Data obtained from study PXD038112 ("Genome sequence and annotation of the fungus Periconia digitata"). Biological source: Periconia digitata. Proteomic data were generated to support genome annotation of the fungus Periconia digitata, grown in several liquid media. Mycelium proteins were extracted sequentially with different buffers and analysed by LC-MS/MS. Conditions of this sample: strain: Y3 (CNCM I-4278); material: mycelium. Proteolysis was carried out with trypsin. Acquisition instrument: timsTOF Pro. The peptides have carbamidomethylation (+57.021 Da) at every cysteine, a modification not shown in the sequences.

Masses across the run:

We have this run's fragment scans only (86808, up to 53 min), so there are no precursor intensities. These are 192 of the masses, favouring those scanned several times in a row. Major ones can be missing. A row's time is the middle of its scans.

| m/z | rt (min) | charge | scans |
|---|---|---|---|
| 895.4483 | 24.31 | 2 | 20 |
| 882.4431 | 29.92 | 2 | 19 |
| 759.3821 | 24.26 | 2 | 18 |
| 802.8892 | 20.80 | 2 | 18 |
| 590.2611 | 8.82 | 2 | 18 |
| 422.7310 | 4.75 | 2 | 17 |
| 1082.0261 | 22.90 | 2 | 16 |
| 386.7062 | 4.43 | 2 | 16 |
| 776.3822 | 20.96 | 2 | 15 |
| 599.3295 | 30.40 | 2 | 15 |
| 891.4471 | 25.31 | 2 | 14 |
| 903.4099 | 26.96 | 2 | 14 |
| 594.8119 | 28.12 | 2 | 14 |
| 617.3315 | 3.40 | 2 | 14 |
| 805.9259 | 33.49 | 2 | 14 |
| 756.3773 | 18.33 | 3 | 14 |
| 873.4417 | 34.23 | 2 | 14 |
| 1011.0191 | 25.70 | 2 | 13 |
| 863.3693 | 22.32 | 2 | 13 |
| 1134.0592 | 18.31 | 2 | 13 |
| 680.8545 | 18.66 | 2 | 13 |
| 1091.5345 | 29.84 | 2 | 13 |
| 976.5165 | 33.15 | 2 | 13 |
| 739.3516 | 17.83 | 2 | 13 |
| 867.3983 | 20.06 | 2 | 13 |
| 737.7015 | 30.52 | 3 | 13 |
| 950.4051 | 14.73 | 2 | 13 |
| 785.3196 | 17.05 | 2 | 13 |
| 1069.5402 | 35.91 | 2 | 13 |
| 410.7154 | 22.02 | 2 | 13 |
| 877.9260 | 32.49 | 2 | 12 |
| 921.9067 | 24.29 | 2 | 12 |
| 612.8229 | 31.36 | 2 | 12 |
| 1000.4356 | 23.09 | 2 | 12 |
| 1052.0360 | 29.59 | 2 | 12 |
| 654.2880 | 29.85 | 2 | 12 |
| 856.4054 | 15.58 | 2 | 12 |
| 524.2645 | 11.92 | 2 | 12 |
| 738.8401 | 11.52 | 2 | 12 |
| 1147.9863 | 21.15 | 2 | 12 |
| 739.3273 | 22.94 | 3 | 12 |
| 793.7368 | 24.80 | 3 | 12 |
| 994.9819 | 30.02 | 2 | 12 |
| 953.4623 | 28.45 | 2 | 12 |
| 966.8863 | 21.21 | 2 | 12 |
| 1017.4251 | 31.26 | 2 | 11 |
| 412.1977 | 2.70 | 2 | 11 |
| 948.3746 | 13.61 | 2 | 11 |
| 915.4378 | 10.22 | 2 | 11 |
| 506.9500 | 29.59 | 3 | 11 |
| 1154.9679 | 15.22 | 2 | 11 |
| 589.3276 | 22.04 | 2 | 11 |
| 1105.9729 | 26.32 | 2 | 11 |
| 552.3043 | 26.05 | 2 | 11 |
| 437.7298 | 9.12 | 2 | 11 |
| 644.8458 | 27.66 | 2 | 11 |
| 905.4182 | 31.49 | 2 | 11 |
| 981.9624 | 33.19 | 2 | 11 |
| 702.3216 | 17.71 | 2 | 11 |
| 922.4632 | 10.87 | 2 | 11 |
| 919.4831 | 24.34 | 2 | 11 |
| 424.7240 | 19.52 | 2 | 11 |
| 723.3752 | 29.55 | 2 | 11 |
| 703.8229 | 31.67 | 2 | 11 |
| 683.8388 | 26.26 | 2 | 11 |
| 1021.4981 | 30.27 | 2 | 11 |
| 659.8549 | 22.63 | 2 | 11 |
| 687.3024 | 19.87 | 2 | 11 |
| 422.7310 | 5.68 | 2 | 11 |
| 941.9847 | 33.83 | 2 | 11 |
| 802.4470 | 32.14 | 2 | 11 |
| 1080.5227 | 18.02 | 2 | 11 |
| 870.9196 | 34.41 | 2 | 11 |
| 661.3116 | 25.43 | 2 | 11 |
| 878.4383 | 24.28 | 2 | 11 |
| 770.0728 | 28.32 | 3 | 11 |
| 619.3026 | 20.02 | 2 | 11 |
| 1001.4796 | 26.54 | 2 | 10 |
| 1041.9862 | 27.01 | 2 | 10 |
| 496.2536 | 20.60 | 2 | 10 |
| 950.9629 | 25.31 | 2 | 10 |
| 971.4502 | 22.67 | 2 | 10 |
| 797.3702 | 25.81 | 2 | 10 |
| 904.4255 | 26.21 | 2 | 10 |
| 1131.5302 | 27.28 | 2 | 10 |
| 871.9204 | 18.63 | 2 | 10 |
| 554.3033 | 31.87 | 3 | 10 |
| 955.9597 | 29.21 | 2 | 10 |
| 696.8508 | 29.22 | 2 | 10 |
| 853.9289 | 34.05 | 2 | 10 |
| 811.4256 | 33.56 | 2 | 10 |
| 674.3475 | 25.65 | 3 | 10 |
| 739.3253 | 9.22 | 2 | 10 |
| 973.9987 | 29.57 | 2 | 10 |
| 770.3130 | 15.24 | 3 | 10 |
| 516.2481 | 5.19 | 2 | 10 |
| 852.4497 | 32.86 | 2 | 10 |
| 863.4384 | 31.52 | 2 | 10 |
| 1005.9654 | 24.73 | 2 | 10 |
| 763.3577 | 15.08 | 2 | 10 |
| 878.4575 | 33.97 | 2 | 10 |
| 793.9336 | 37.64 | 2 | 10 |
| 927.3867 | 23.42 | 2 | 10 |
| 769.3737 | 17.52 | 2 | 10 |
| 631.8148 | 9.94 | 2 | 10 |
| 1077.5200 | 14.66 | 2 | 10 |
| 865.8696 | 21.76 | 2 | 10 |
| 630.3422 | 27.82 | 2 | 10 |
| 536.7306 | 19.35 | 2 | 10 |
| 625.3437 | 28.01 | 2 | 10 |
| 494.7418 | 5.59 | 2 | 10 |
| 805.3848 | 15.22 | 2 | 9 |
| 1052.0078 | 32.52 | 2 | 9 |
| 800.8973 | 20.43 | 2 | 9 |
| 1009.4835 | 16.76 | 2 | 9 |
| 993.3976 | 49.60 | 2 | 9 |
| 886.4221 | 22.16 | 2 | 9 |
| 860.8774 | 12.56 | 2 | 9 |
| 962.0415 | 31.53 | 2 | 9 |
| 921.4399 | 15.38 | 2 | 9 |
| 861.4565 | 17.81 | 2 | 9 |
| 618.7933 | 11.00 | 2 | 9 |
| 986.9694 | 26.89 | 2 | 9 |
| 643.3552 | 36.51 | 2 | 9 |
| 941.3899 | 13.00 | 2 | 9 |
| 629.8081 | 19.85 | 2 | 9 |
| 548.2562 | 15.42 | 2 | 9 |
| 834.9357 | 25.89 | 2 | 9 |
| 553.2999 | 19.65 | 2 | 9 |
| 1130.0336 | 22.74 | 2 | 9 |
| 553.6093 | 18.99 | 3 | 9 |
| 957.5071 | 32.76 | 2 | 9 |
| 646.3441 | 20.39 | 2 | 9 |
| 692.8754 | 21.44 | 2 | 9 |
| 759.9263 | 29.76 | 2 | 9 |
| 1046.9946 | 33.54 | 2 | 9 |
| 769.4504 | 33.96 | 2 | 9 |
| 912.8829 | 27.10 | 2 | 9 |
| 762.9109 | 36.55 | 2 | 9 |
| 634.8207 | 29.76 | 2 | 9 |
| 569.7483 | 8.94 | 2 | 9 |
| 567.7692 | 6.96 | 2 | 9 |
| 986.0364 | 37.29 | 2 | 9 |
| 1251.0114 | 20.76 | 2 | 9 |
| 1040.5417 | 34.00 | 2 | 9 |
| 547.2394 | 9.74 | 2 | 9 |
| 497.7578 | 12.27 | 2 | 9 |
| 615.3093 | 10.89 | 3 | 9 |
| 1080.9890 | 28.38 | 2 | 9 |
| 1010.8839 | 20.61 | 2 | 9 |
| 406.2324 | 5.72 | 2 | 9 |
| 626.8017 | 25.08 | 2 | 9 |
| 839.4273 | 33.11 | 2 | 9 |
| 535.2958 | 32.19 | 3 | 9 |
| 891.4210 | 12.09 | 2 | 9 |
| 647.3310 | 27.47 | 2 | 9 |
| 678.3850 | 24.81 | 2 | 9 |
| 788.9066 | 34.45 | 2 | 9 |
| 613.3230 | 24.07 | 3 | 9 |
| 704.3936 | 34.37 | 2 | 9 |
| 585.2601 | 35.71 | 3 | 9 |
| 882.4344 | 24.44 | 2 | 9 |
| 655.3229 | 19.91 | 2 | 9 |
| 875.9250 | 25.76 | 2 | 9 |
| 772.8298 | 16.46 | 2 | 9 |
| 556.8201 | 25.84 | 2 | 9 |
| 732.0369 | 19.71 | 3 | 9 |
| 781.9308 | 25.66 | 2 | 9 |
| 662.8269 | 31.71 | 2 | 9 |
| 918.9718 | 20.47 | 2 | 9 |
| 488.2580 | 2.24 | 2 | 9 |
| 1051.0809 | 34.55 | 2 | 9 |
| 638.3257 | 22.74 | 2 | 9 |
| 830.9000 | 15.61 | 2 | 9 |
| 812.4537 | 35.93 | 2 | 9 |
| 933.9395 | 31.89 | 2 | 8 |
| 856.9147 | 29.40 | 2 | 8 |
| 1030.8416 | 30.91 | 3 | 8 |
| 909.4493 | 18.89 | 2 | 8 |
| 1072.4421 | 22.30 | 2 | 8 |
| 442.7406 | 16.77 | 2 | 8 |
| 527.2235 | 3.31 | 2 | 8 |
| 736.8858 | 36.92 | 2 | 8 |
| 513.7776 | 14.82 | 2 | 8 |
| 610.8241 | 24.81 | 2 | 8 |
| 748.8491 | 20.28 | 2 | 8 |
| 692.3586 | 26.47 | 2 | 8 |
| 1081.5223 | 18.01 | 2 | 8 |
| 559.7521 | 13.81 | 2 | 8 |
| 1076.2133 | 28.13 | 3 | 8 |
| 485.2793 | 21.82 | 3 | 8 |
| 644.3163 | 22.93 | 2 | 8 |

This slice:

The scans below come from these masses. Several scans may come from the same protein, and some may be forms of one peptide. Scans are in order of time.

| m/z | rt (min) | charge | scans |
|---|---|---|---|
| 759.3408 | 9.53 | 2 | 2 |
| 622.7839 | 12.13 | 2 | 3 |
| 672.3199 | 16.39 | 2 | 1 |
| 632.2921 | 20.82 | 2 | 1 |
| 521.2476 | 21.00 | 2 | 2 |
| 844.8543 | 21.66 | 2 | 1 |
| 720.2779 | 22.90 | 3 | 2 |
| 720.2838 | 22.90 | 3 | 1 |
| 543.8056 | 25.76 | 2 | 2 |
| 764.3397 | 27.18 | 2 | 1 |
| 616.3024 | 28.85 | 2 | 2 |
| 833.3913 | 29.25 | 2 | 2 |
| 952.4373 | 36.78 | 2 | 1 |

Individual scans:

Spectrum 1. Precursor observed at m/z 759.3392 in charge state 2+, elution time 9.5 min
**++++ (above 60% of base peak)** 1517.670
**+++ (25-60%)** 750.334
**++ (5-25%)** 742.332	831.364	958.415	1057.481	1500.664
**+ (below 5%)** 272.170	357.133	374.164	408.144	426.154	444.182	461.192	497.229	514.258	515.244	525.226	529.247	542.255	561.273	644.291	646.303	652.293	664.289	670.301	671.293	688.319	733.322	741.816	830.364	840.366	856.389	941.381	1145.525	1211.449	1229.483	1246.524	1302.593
Interpretation: QSGTSVQADENEPR
ID confidence: confident
Source protein: Protein phosphatase inhibitor 2 (PDIGIT_LOCUS3041, A0A9W4U6N6)
Identified fragments:
- y2, 272.170
- b4-NH3, 357.133
- b4, 374.164
- b5, 461.192
- y4, 515.244
- y9^2, 529.247
- b6-H2O, 542.255
- y5, 644.291
- b7-H2O, 670.301
- b7-NH3, 671.293
- b7, 688.319
- b8-NH3, 742.332
- parent-H2O^2, 750.334
- y7, 830.364
- b9-H2O, 856.389
- y8-NH3, 941.381
- y8, 958.415
- y9, 1057.481
- b12-NH3, 1229.483
- b12, 1246.524
- y12, 1302.593
- parent, 1517.670

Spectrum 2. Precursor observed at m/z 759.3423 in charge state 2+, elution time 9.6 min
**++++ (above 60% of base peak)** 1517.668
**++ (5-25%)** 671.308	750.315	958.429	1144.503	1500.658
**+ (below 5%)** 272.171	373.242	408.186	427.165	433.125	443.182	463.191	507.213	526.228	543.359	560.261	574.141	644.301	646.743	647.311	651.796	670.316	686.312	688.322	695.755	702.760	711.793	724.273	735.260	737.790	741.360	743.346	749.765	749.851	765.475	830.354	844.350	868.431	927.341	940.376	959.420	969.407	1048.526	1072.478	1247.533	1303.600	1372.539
Same precursor as scan 1 and at about the same time. Recurring here: scan 1's b7, y2, y5, y7 and y8.
Interpretation: QSGTSVQADENEPR
ID confidence: fairly confident
Source protein: Protein phosphatase inhibitor 2 (PDIGIT_LOCUS3041, A0A9W4U6N6)
Identified fragments:
- y2, 272.171
- b5-H2O, 443.182
- b6, 560.261
- y5, 644.301
- y12^2, 651.796
- b7-H2O, 670.316
- b7-NH3, 671.308
- y13-H2O^2, 686.312
- b7, 688.322
- b8-H2O, 741.360
- y7, 830.354
- y8, 958.429
- y10, 1144.503
- parent, 1517.668

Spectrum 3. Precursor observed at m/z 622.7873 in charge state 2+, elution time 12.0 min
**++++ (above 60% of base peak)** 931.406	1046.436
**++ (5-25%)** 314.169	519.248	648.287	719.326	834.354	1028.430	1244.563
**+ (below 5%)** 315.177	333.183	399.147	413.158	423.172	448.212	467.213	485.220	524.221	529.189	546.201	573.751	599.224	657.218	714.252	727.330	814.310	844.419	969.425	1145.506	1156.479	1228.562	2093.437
Interpretation: VVDPDAEADASR
ID confidence: confident
Source protein: Protein phosphatase inhibitor 2 (PDIGIT_LOCUS3041, A0A9W4U6N6)
Identified fragments:
- b3, 314.169
- y3-H2O, 315.177
- y3, 333.183
- internal-DPDA, 399.147
- y4, 448.212
- y5, 519.248
- internal-PDAEAD, 599.224
- y6, 648.287
- y7, 719.326
- y8, 834.354
- y9, 931.406
- y10-H2O, 1028.430
- y10, 1046.436
- y11, 1145.506
- parent, 1244.563

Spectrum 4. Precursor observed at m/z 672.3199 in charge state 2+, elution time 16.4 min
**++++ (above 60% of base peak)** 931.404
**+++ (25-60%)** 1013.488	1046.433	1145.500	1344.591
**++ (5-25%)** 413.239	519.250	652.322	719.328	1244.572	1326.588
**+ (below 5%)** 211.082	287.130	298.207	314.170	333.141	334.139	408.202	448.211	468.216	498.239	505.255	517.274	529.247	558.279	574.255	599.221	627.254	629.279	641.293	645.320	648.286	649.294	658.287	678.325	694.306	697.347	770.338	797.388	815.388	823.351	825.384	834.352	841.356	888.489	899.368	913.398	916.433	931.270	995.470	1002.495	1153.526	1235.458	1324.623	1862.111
Relative to scan 3, the neutral mass is about 99.07 Da heavier. The peaks in common include that scan's y4, y5, y6, y7, y8, y9, y10 and y11. Moved by the same mass: scan 3's b3 to 413.239 (b4 here).
Interpretation: VVVDPDAEADASR
ID confidence: confident
Source protein: Protein phosphatase inhibitor 2 (PDIGIT_LOCUS3041, A0A9W4U6N6)
Identified fragments:
- b3, 298.207
- internal-VVD, 314.170
- b4, 413.239
- y4, 448.211
- y5, 519.250
- y6, 648.286
- y7, 719.328
- b8, 825.384
- y8, 834.352
- y9-H2O, 913.398
- y9, 931.404
- y10, 1046.433
- y11, 1145.500
- y12, 1244.572

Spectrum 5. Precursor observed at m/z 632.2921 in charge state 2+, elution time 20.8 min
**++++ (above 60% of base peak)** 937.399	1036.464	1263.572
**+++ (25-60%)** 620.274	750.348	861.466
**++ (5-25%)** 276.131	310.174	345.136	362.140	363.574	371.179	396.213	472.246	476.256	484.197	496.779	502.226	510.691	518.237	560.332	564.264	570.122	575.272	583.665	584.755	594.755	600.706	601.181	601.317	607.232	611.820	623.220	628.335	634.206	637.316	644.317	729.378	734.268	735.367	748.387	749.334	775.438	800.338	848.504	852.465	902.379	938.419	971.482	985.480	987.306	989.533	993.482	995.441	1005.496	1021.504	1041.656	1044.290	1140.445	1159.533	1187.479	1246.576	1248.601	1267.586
Interpretation: NLVSTEGSDWR
ID confidence: confident
Source protein: Cytochrome P450 monooxygenase (PDIGIT_LOCUS8400, A0A9W4UG17)
Identified fragments:
- b3-NH3, 310.174
- y10^2, 575.272
- y5, 620.274
- b6, 644.317
- y6, 749.334
- y8, 937.399
- y9, 1036.464

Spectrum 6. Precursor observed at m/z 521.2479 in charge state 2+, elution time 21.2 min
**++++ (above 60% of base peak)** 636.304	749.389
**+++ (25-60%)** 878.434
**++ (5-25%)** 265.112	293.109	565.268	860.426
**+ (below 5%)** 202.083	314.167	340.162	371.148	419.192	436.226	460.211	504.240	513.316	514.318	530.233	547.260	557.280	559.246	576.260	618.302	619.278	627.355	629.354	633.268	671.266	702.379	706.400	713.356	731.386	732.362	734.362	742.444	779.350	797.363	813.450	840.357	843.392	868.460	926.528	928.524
Interpretation: YEIAENFR
ID confidence: confident
Source protein: Cns1/TTC4 wheel domain-containing protein (PDIGIT_LOCUS7657, A0A9W4XR91)
Identified fragments:
- a2, 265.112
- b2, 293.109
- internal-EIA, 314.167
- y3, 436.226
- y4-H2O, 547.260
- y4, 565.268
- y5-NH3, 619.278
- y5, 636.304
- y6-NH3, 732.362
- y6, 749.389
- y7-H2O, 860.426
- y7, 878.434

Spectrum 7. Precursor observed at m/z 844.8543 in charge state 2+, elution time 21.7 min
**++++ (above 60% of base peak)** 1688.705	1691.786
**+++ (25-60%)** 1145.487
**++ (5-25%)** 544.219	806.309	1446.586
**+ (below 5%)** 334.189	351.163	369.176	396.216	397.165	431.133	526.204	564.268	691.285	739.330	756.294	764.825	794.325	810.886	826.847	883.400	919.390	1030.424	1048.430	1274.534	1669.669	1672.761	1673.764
Interpretation: EIGDEPELDEEEER
ID confidence: confident
Source protein: Cns1/TTC4 wheel domain-containing protein (PDIGIT_LOCUS7657, A0A9W4XR91)
Identified fragments:
- b4-H2O, 397.165
- b5-H2O, 526.204
- b5, 544.219
- y5, 691.285
- y6, 806.309
- b8, 883.400
- y7, 919.390
- y8-H2O, 1030.424
- y8, 1048.430
- y9, 1145.487
- y10, 1274.534
- y12, 1446.586
- parent, 1688.705

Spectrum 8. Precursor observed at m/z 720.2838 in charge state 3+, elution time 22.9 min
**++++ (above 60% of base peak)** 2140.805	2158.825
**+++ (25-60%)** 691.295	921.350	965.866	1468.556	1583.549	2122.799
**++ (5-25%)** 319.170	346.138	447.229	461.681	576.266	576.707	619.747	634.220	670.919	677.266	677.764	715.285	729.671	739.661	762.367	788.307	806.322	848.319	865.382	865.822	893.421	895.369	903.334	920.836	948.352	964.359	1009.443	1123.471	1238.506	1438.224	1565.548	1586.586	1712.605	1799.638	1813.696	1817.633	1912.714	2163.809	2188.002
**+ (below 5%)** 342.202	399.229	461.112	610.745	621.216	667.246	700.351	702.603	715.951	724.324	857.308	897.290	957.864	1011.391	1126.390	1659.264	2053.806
Interpretation: DLLGHPEMDDDDDDEQSGR
ID confidence: confident
Source protein: Protein phosphatase inhibitor 2 (PDIGIT_LOCUS3041, A0A9W4U6N6)
Identified fragments:
- y3, 319.170
- b3, 342.202
- b4, 399.229
- y4, 447.229
- internal-DDDD, 461.112
- y5, 576.266
- b11-H2O^2, 610.745
- b11^2, 619.747
- b12^2, 677.266
- y6, 691.295
- b7, 762.367
- y7-H2O, 788.307
- y7, 806.322
- b8, 893.421
- y8-H2O, 903.334
- b16^2, 920.836
- y8, 921.350
- b17^2, 964.359
- y17^2, 965.866
- b10, 1123.471
- b11, 1238.506
- b13, 1468.556
- b14-H2O, 1565.548
- b14, 1583.549
- b15, 1712.605
- y16-H2O, 1799.638
- y16, 1817.633
- y17-H2O, 1912.714
- parent, 2158.825

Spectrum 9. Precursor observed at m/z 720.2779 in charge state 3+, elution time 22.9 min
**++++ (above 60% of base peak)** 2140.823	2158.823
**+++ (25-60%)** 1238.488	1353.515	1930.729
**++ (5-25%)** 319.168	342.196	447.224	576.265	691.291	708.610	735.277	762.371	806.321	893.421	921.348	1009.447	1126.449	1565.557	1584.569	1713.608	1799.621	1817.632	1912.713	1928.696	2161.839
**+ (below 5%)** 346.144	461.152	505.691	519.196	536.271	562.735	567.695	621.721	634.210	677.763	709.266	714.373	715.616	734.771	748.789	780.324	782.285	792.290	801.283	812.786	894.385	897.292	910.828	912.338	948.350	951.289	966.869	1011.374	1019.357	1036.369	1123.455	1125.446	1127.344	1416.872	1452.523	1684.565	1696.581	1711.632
The same precursor as scan 8 and at about the same time. Shared peaks include that scan's b11, y3, y4, y5, y6, y7, y8 and y16.
Interpretation: DLLGHPEMDDDDDDEQSGR
ID confidence: confident
Source protein: Protein phosphatase inhibitor 2 (PDIGIT_LOCUS3041, A0A9W4U6N6)
Identified fragments:
- y3, 319.168
- b3, 342.196
- y6^2, 346.144
- y4, 447.224
- b5, 536.271
- y10-NH3^2, 567.695
- y5, 576.265
- y6, 691.291
- b13^2, 734.771
- b7, 762.371
- b14^2, 792.290
- y7, 806.321
- b8, 893.421
- b16-NH3^2, 912.338
- y8, 921.348
- y9-NH3, 1019.357
- y9, 1036.369
- b10, 1123.455
- b11, 1238.488
- b12, 1353.515
- b14-H2O, 1565.557
- y16-H2O, 1799.621
- y16, 1817.632
- y17-H2O, 1912.713
- y17, 1930.729
- parent, 2158.823

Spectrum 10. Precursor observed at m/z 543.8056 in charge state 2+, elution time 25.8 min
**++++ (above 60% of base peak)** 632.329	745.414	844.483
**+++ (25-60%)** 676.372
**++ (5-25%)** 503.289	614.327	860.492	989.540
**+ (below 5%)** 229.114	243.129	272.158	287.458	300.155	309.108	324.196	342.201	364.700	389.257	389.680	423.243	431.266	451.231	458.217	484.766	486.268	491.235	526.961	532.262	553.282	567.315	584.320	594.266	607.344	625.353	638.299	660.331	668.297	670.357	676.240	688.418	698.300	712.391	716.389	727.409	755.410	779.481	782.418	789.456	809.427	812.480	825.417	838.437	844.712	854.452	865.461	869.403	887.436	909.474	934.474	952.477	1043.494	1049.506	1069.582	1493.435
Interpretation: EIVLENTLR
ID confidence: confident
Source protein: Protein phosphatase inhibitor 2 (PDIGIT_LOCUS3041, A0A9W4U6N6)
Identified fragments:
- b2, 243.129
- b3-H2O, 324.196
- b3, 342.201
- y6-NH3^2, 364.700
- internal-LENT, 458.217
- y4-NH3, 486.268
- y4, 503.289
- b5, 584.320
- y5-H2O, 614.327
- y5, 632.329
- y6-H2O, 727.409
- y6, 745.414
- y7, 844.483
Probable co-eluting peptide: VEALPQIYR, 2+, precursor 544.80. Ions: b2 229.114, b3 300.155, y5 676.372, y6 789.456, y7 860.492, y8 989.540

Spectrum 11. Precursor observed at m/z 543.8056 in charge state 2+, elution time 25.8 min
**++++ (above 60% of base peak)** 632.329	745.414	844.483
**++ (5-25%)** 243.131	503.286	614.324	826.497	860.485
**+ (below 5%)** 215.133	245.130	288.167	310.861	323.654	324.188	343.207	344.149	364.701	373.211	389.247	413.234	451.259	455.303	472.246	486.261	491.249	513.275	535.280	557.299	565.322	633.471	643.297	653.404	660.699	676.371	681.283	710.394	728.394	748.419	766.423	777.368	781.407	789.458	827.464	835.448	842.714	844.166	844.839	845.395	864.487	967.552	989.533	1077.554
The same precursor as scan 10 and at about the same time. The peaks in common include scan 10's b2, y4, y5, y6 and y7.
Interpretation: EIVLENTLR
ID confidence: confident
Source protein: Protein phosphatase inhibitor 2 (PDIGIT_LOCUS3041, A0A9W4U6N6)
Identified fragments:
- a2, 215.133
- b2, 243.131
- b3-H2O, 324.188
- y6-NH3^2, 364.701
- y6^2, 373.211
- y3, 389.247
- y4-NH3, 486.261
- y4, 503.286
- y5-H2O, 614.324
- y5, 632.329
- y6-NH3, 728.394
- y6, 745.414
- b7-H2O, 781.407
- y7-NH3, 827.464
- y7, 844.483
Probable co-eluting peptide: VEALPQIYR, 2+, precursor 544.80. Ions: b4 413.234, y3 451.259, y5 676.371, y6 789.458, y7 860.485, y8 989.533

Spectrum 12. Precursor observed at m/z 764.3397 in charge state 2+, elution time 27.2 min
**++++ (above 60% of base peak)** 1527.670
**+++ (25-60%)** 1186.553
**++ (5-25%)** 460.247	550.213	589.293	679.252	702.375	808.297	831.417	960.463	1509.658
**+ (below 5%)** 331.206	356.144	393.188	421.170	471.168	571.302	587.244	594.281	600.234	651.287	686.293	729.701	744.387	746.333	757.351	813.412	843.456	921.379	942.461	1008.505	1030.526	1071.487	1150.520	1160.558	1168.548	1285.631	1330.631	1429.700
Interpretation: EPDPEEELEEGVR
ID confidence: confident
Source protein: Cns1/TTC4 wheel domain-containing protein (PDIGIT_LOCUS7657, A0A9W4XR91)
Identified fragments:
- y3, 331.206
- internal-PEE, 356.144
- b4-H2O, 421.170
- y4, 460.247
- internal-DPEE, 471.168
- b5-H2O, 550.213
- y5, 589.293
- y11^2, 651.287
- b6-H2O, 679.252
- y6, 702.375
- b7-H2O, 808.297
- y7-H2O, 813.412
- y7, 831.417
- b8-H2O, 921.379
- y8-H2O, 942.461
- y8, 960.463
- y9-H2O, 1071.487
- y10-H2O, 1168.548
- y10, 1186.553
- parent, 1527.670

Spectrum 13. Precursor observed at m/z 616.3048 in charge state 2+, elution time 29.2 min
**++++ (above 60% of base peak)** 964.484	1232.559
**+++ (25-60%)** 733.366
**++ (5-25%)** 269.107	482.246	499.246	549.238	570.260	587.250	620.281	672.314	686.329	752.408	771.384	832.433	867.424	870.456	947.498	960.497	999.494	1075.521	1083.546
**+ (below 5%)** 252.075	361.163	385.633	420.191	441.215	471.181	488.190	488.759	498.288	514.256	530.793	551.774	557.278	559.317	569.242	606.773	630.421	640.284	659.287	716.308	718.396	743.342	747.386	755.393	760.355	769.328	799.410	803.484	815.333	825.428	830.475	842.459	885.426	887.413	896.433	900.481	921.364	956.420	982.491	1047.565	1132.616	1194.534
Interpretation: GVDQVLAEMNR
ID confidence: confident
Source protein: Cns1/TTC4 wheel domain-containing protein (PDIGIT_LOCUS7657, A0A9W4XR91)
Identified fragments:
- b5, 499.246
- y4, 549.238
- y5, 620.281
- y6, 733.366
- y7, 832.433
- y8, 960.497
- y9, 1075.521

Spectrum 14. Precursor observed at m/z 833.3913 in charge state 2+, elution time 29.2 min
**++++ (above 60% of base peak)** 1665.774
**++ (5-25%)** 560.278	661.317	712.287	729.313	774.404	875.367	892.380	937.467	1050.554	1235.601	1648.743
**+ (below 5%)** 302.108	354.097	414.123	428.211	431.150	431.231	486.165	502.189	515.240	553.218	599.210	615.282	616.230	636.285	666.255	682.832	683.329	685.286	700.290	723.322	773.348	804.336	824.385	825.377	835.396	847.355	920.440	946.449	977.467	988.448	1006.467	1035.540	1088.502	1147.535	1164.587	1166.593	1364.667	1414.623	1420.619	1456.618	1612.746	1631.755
Interpretation: WDEANLYLTEQQR
ID confidence: confident
Source protein: Protein phosphatase inhibitor 2 (PDIGIT_LOCUS3041, A0A9W4U6N6)
Identified fragments:
- b2, 302.108
- internal-EANL, 428.211
- b3, 431.150
- y3, 431.231
- b4, 502.189
- y4, 560.278
- b5-NH3, 599.210
- b5, 616.230
- y5, 661.317
- y11^2, 682.832
- b6-NH3, 712.287
- b6, 729.313
- y6, 774.404
- parent-H2O^2, 824.385
- b7, 892.380
- y7-NH3, 920.440
- y7, 937.467
- b8-NH3, 988.448
- y8, 1050.554
- b9-H2O, 1088.502
- y9, 1164.587
- y11, 1364.667
- parent, 1665.774

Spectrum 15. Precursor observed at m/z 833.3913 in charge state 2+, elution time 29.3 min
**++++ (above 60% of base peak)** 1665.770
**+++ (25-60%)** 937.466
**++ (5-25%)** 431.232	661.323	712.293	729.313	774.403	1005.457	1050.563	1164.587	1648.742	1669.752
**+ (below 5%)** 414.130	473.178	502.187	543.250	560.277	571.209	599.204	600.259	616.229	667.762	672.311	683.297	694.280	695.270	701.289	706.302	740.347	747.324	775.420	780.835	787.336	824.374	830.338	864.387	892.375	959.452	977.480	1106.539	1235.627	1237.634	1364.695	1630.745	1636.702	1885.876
The same precursor as scan 14 and at about the same time. Shared peaks include scan 14's b6, b7, y3, y4, y5, y6, y7 and y9.
Interpretation: WDEANLYLTEQQR
ID confidence: confident
Source protein: Protein phosphatase inhibitor 2 (PDIGIT_LOCUS3041, A0A9W4U6N6)
Identified fragments:
- y3, 431.232
- b4, 502.187
- y4-NH3, 543.250
- y4, 560.277
- b5-NH3, 599.204
- b5, 616.229
- y5, 661.323
- b6-NH3, 712.293
- b6, 729.313
- y12^2, 740.347
- y6, 774.403
- parent-H2O^2, 824.374
- b7, 892.375
- y7, 937.466
- b8, 1005.457
- y9, 1164.587
- y10, 1235.627
- parent, 1665.770

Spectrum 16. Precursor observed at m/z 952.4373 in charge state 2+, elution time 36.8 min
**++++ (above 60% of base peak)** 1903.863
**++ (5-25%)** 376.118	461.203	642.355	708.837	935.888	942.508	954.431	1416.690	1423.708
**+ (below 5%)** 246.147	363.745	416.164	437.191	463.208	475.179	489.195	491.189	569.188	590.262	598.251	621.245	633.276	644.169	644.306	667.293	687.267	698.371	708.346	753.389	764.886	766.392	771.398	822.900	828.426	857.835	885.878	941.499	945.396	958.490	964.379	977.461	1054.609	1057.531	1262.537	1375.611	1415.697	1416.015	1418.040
Interpretation: MEDIPDFDLGEPGLEAR
ID confidence: fairly confident
Source protein: Protein phosphatase inhibitor 2 (PDIGIT_LOCUS3041, A0A9W4U6N6)
Identified fragments:
- b3, 376.118
- b4, 489.195
- y6, 642.355
- y13^2, 708.346
- y7-H2O, 753.389
- y14^2, 764.886
- y7, 771.398
- y8, 828.426
- y9, 941.499
- b11, 1262.537
- y13, 1415.697

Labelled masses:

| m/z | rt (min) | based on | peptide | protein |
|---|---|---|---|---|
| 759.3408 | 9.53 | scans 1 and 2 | QSGTSVQADENEPR | Protein phosphatase inhibitor 2 (A0A9W4U6N6) |
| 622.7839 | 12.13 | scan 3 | VVDPDAEADASR | Protein phosphatase inhibitor 2 (A0A9W4U6N6) |
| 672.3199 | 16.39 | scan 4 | VVVDPDAEADASR | Protein phosphatase inhibitor 2 (A0A9W4U6N6) |
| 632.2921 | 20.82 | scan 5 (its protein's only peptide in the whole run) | NLVSTEGSDWR | Cytochrome P450 monooxygenase (A0A9W4UG17) (rests on one peptide) |
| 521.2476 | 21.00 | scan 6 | YEIAENFR | Cns1/TTC4 wheel domain-containing protein (A0A9W4XR91) |
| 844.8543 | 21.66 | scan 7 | EIGDEPELDEEEER | Cns1/TTC4 wheel domain-containing protein (A0A9W4XR91) |
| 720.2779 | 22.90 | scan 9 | DLLGHPEMDDDDDDEQSGR | Protein phosphatase inhibitor 2 (A0A9W4U6N6) |
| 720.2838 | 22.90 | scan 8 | DLLGHPEMDDDDDDEQSGR | Protein phosphatase inhibitor 2 (A0A9W4U6N6) |
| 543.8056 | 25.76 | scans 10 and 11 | EIVLENTLR | Protein phosphatase inhibitor 2 (A0A9W4U6N6) |
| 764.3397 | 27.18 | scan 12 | EPDPEEELEEGVR | Cns1/TTC4 wheel domain-containing protein (A0A9W4XR91) |
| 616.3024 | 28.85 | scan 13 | GVDQVLAEMNR | Cns1/TTC4 wheel domain-containing protein (A0A9W4XR91) |
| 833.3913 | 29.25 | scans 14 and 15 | WDEANLYLTEQQR | Protein phosphatase inhibitor 2 (A0A9W4U6N6) |
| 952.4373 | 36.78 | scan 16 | MEDIPDFDLGEPGLEAR | Protein phosphatase inhibitor 2 (A0A9W4U6N6) |

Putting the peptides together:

- Scans 1, 2, 3, 4, 8, 9, 10, 11, 14, 15 and 16: 7 peptides of Protein phosphatase inhibitor 2 (PDIGIT_LOCUS3041, A0A9W4U6N6). These scans cover residues 134-142, 162-175, 178-190, 239-255, 266-278 and 312-330 of its 339 residues.
- Scans 6, 7, 12 and 13: 4 peptides of Cns1/TTC4 wheel domain-containing protein (PDIGIT_LOCUS7657, A0A9W4XR91). These scans cover residues 28-38, 72-79, 111-123 and 126-139 of its 397 residues.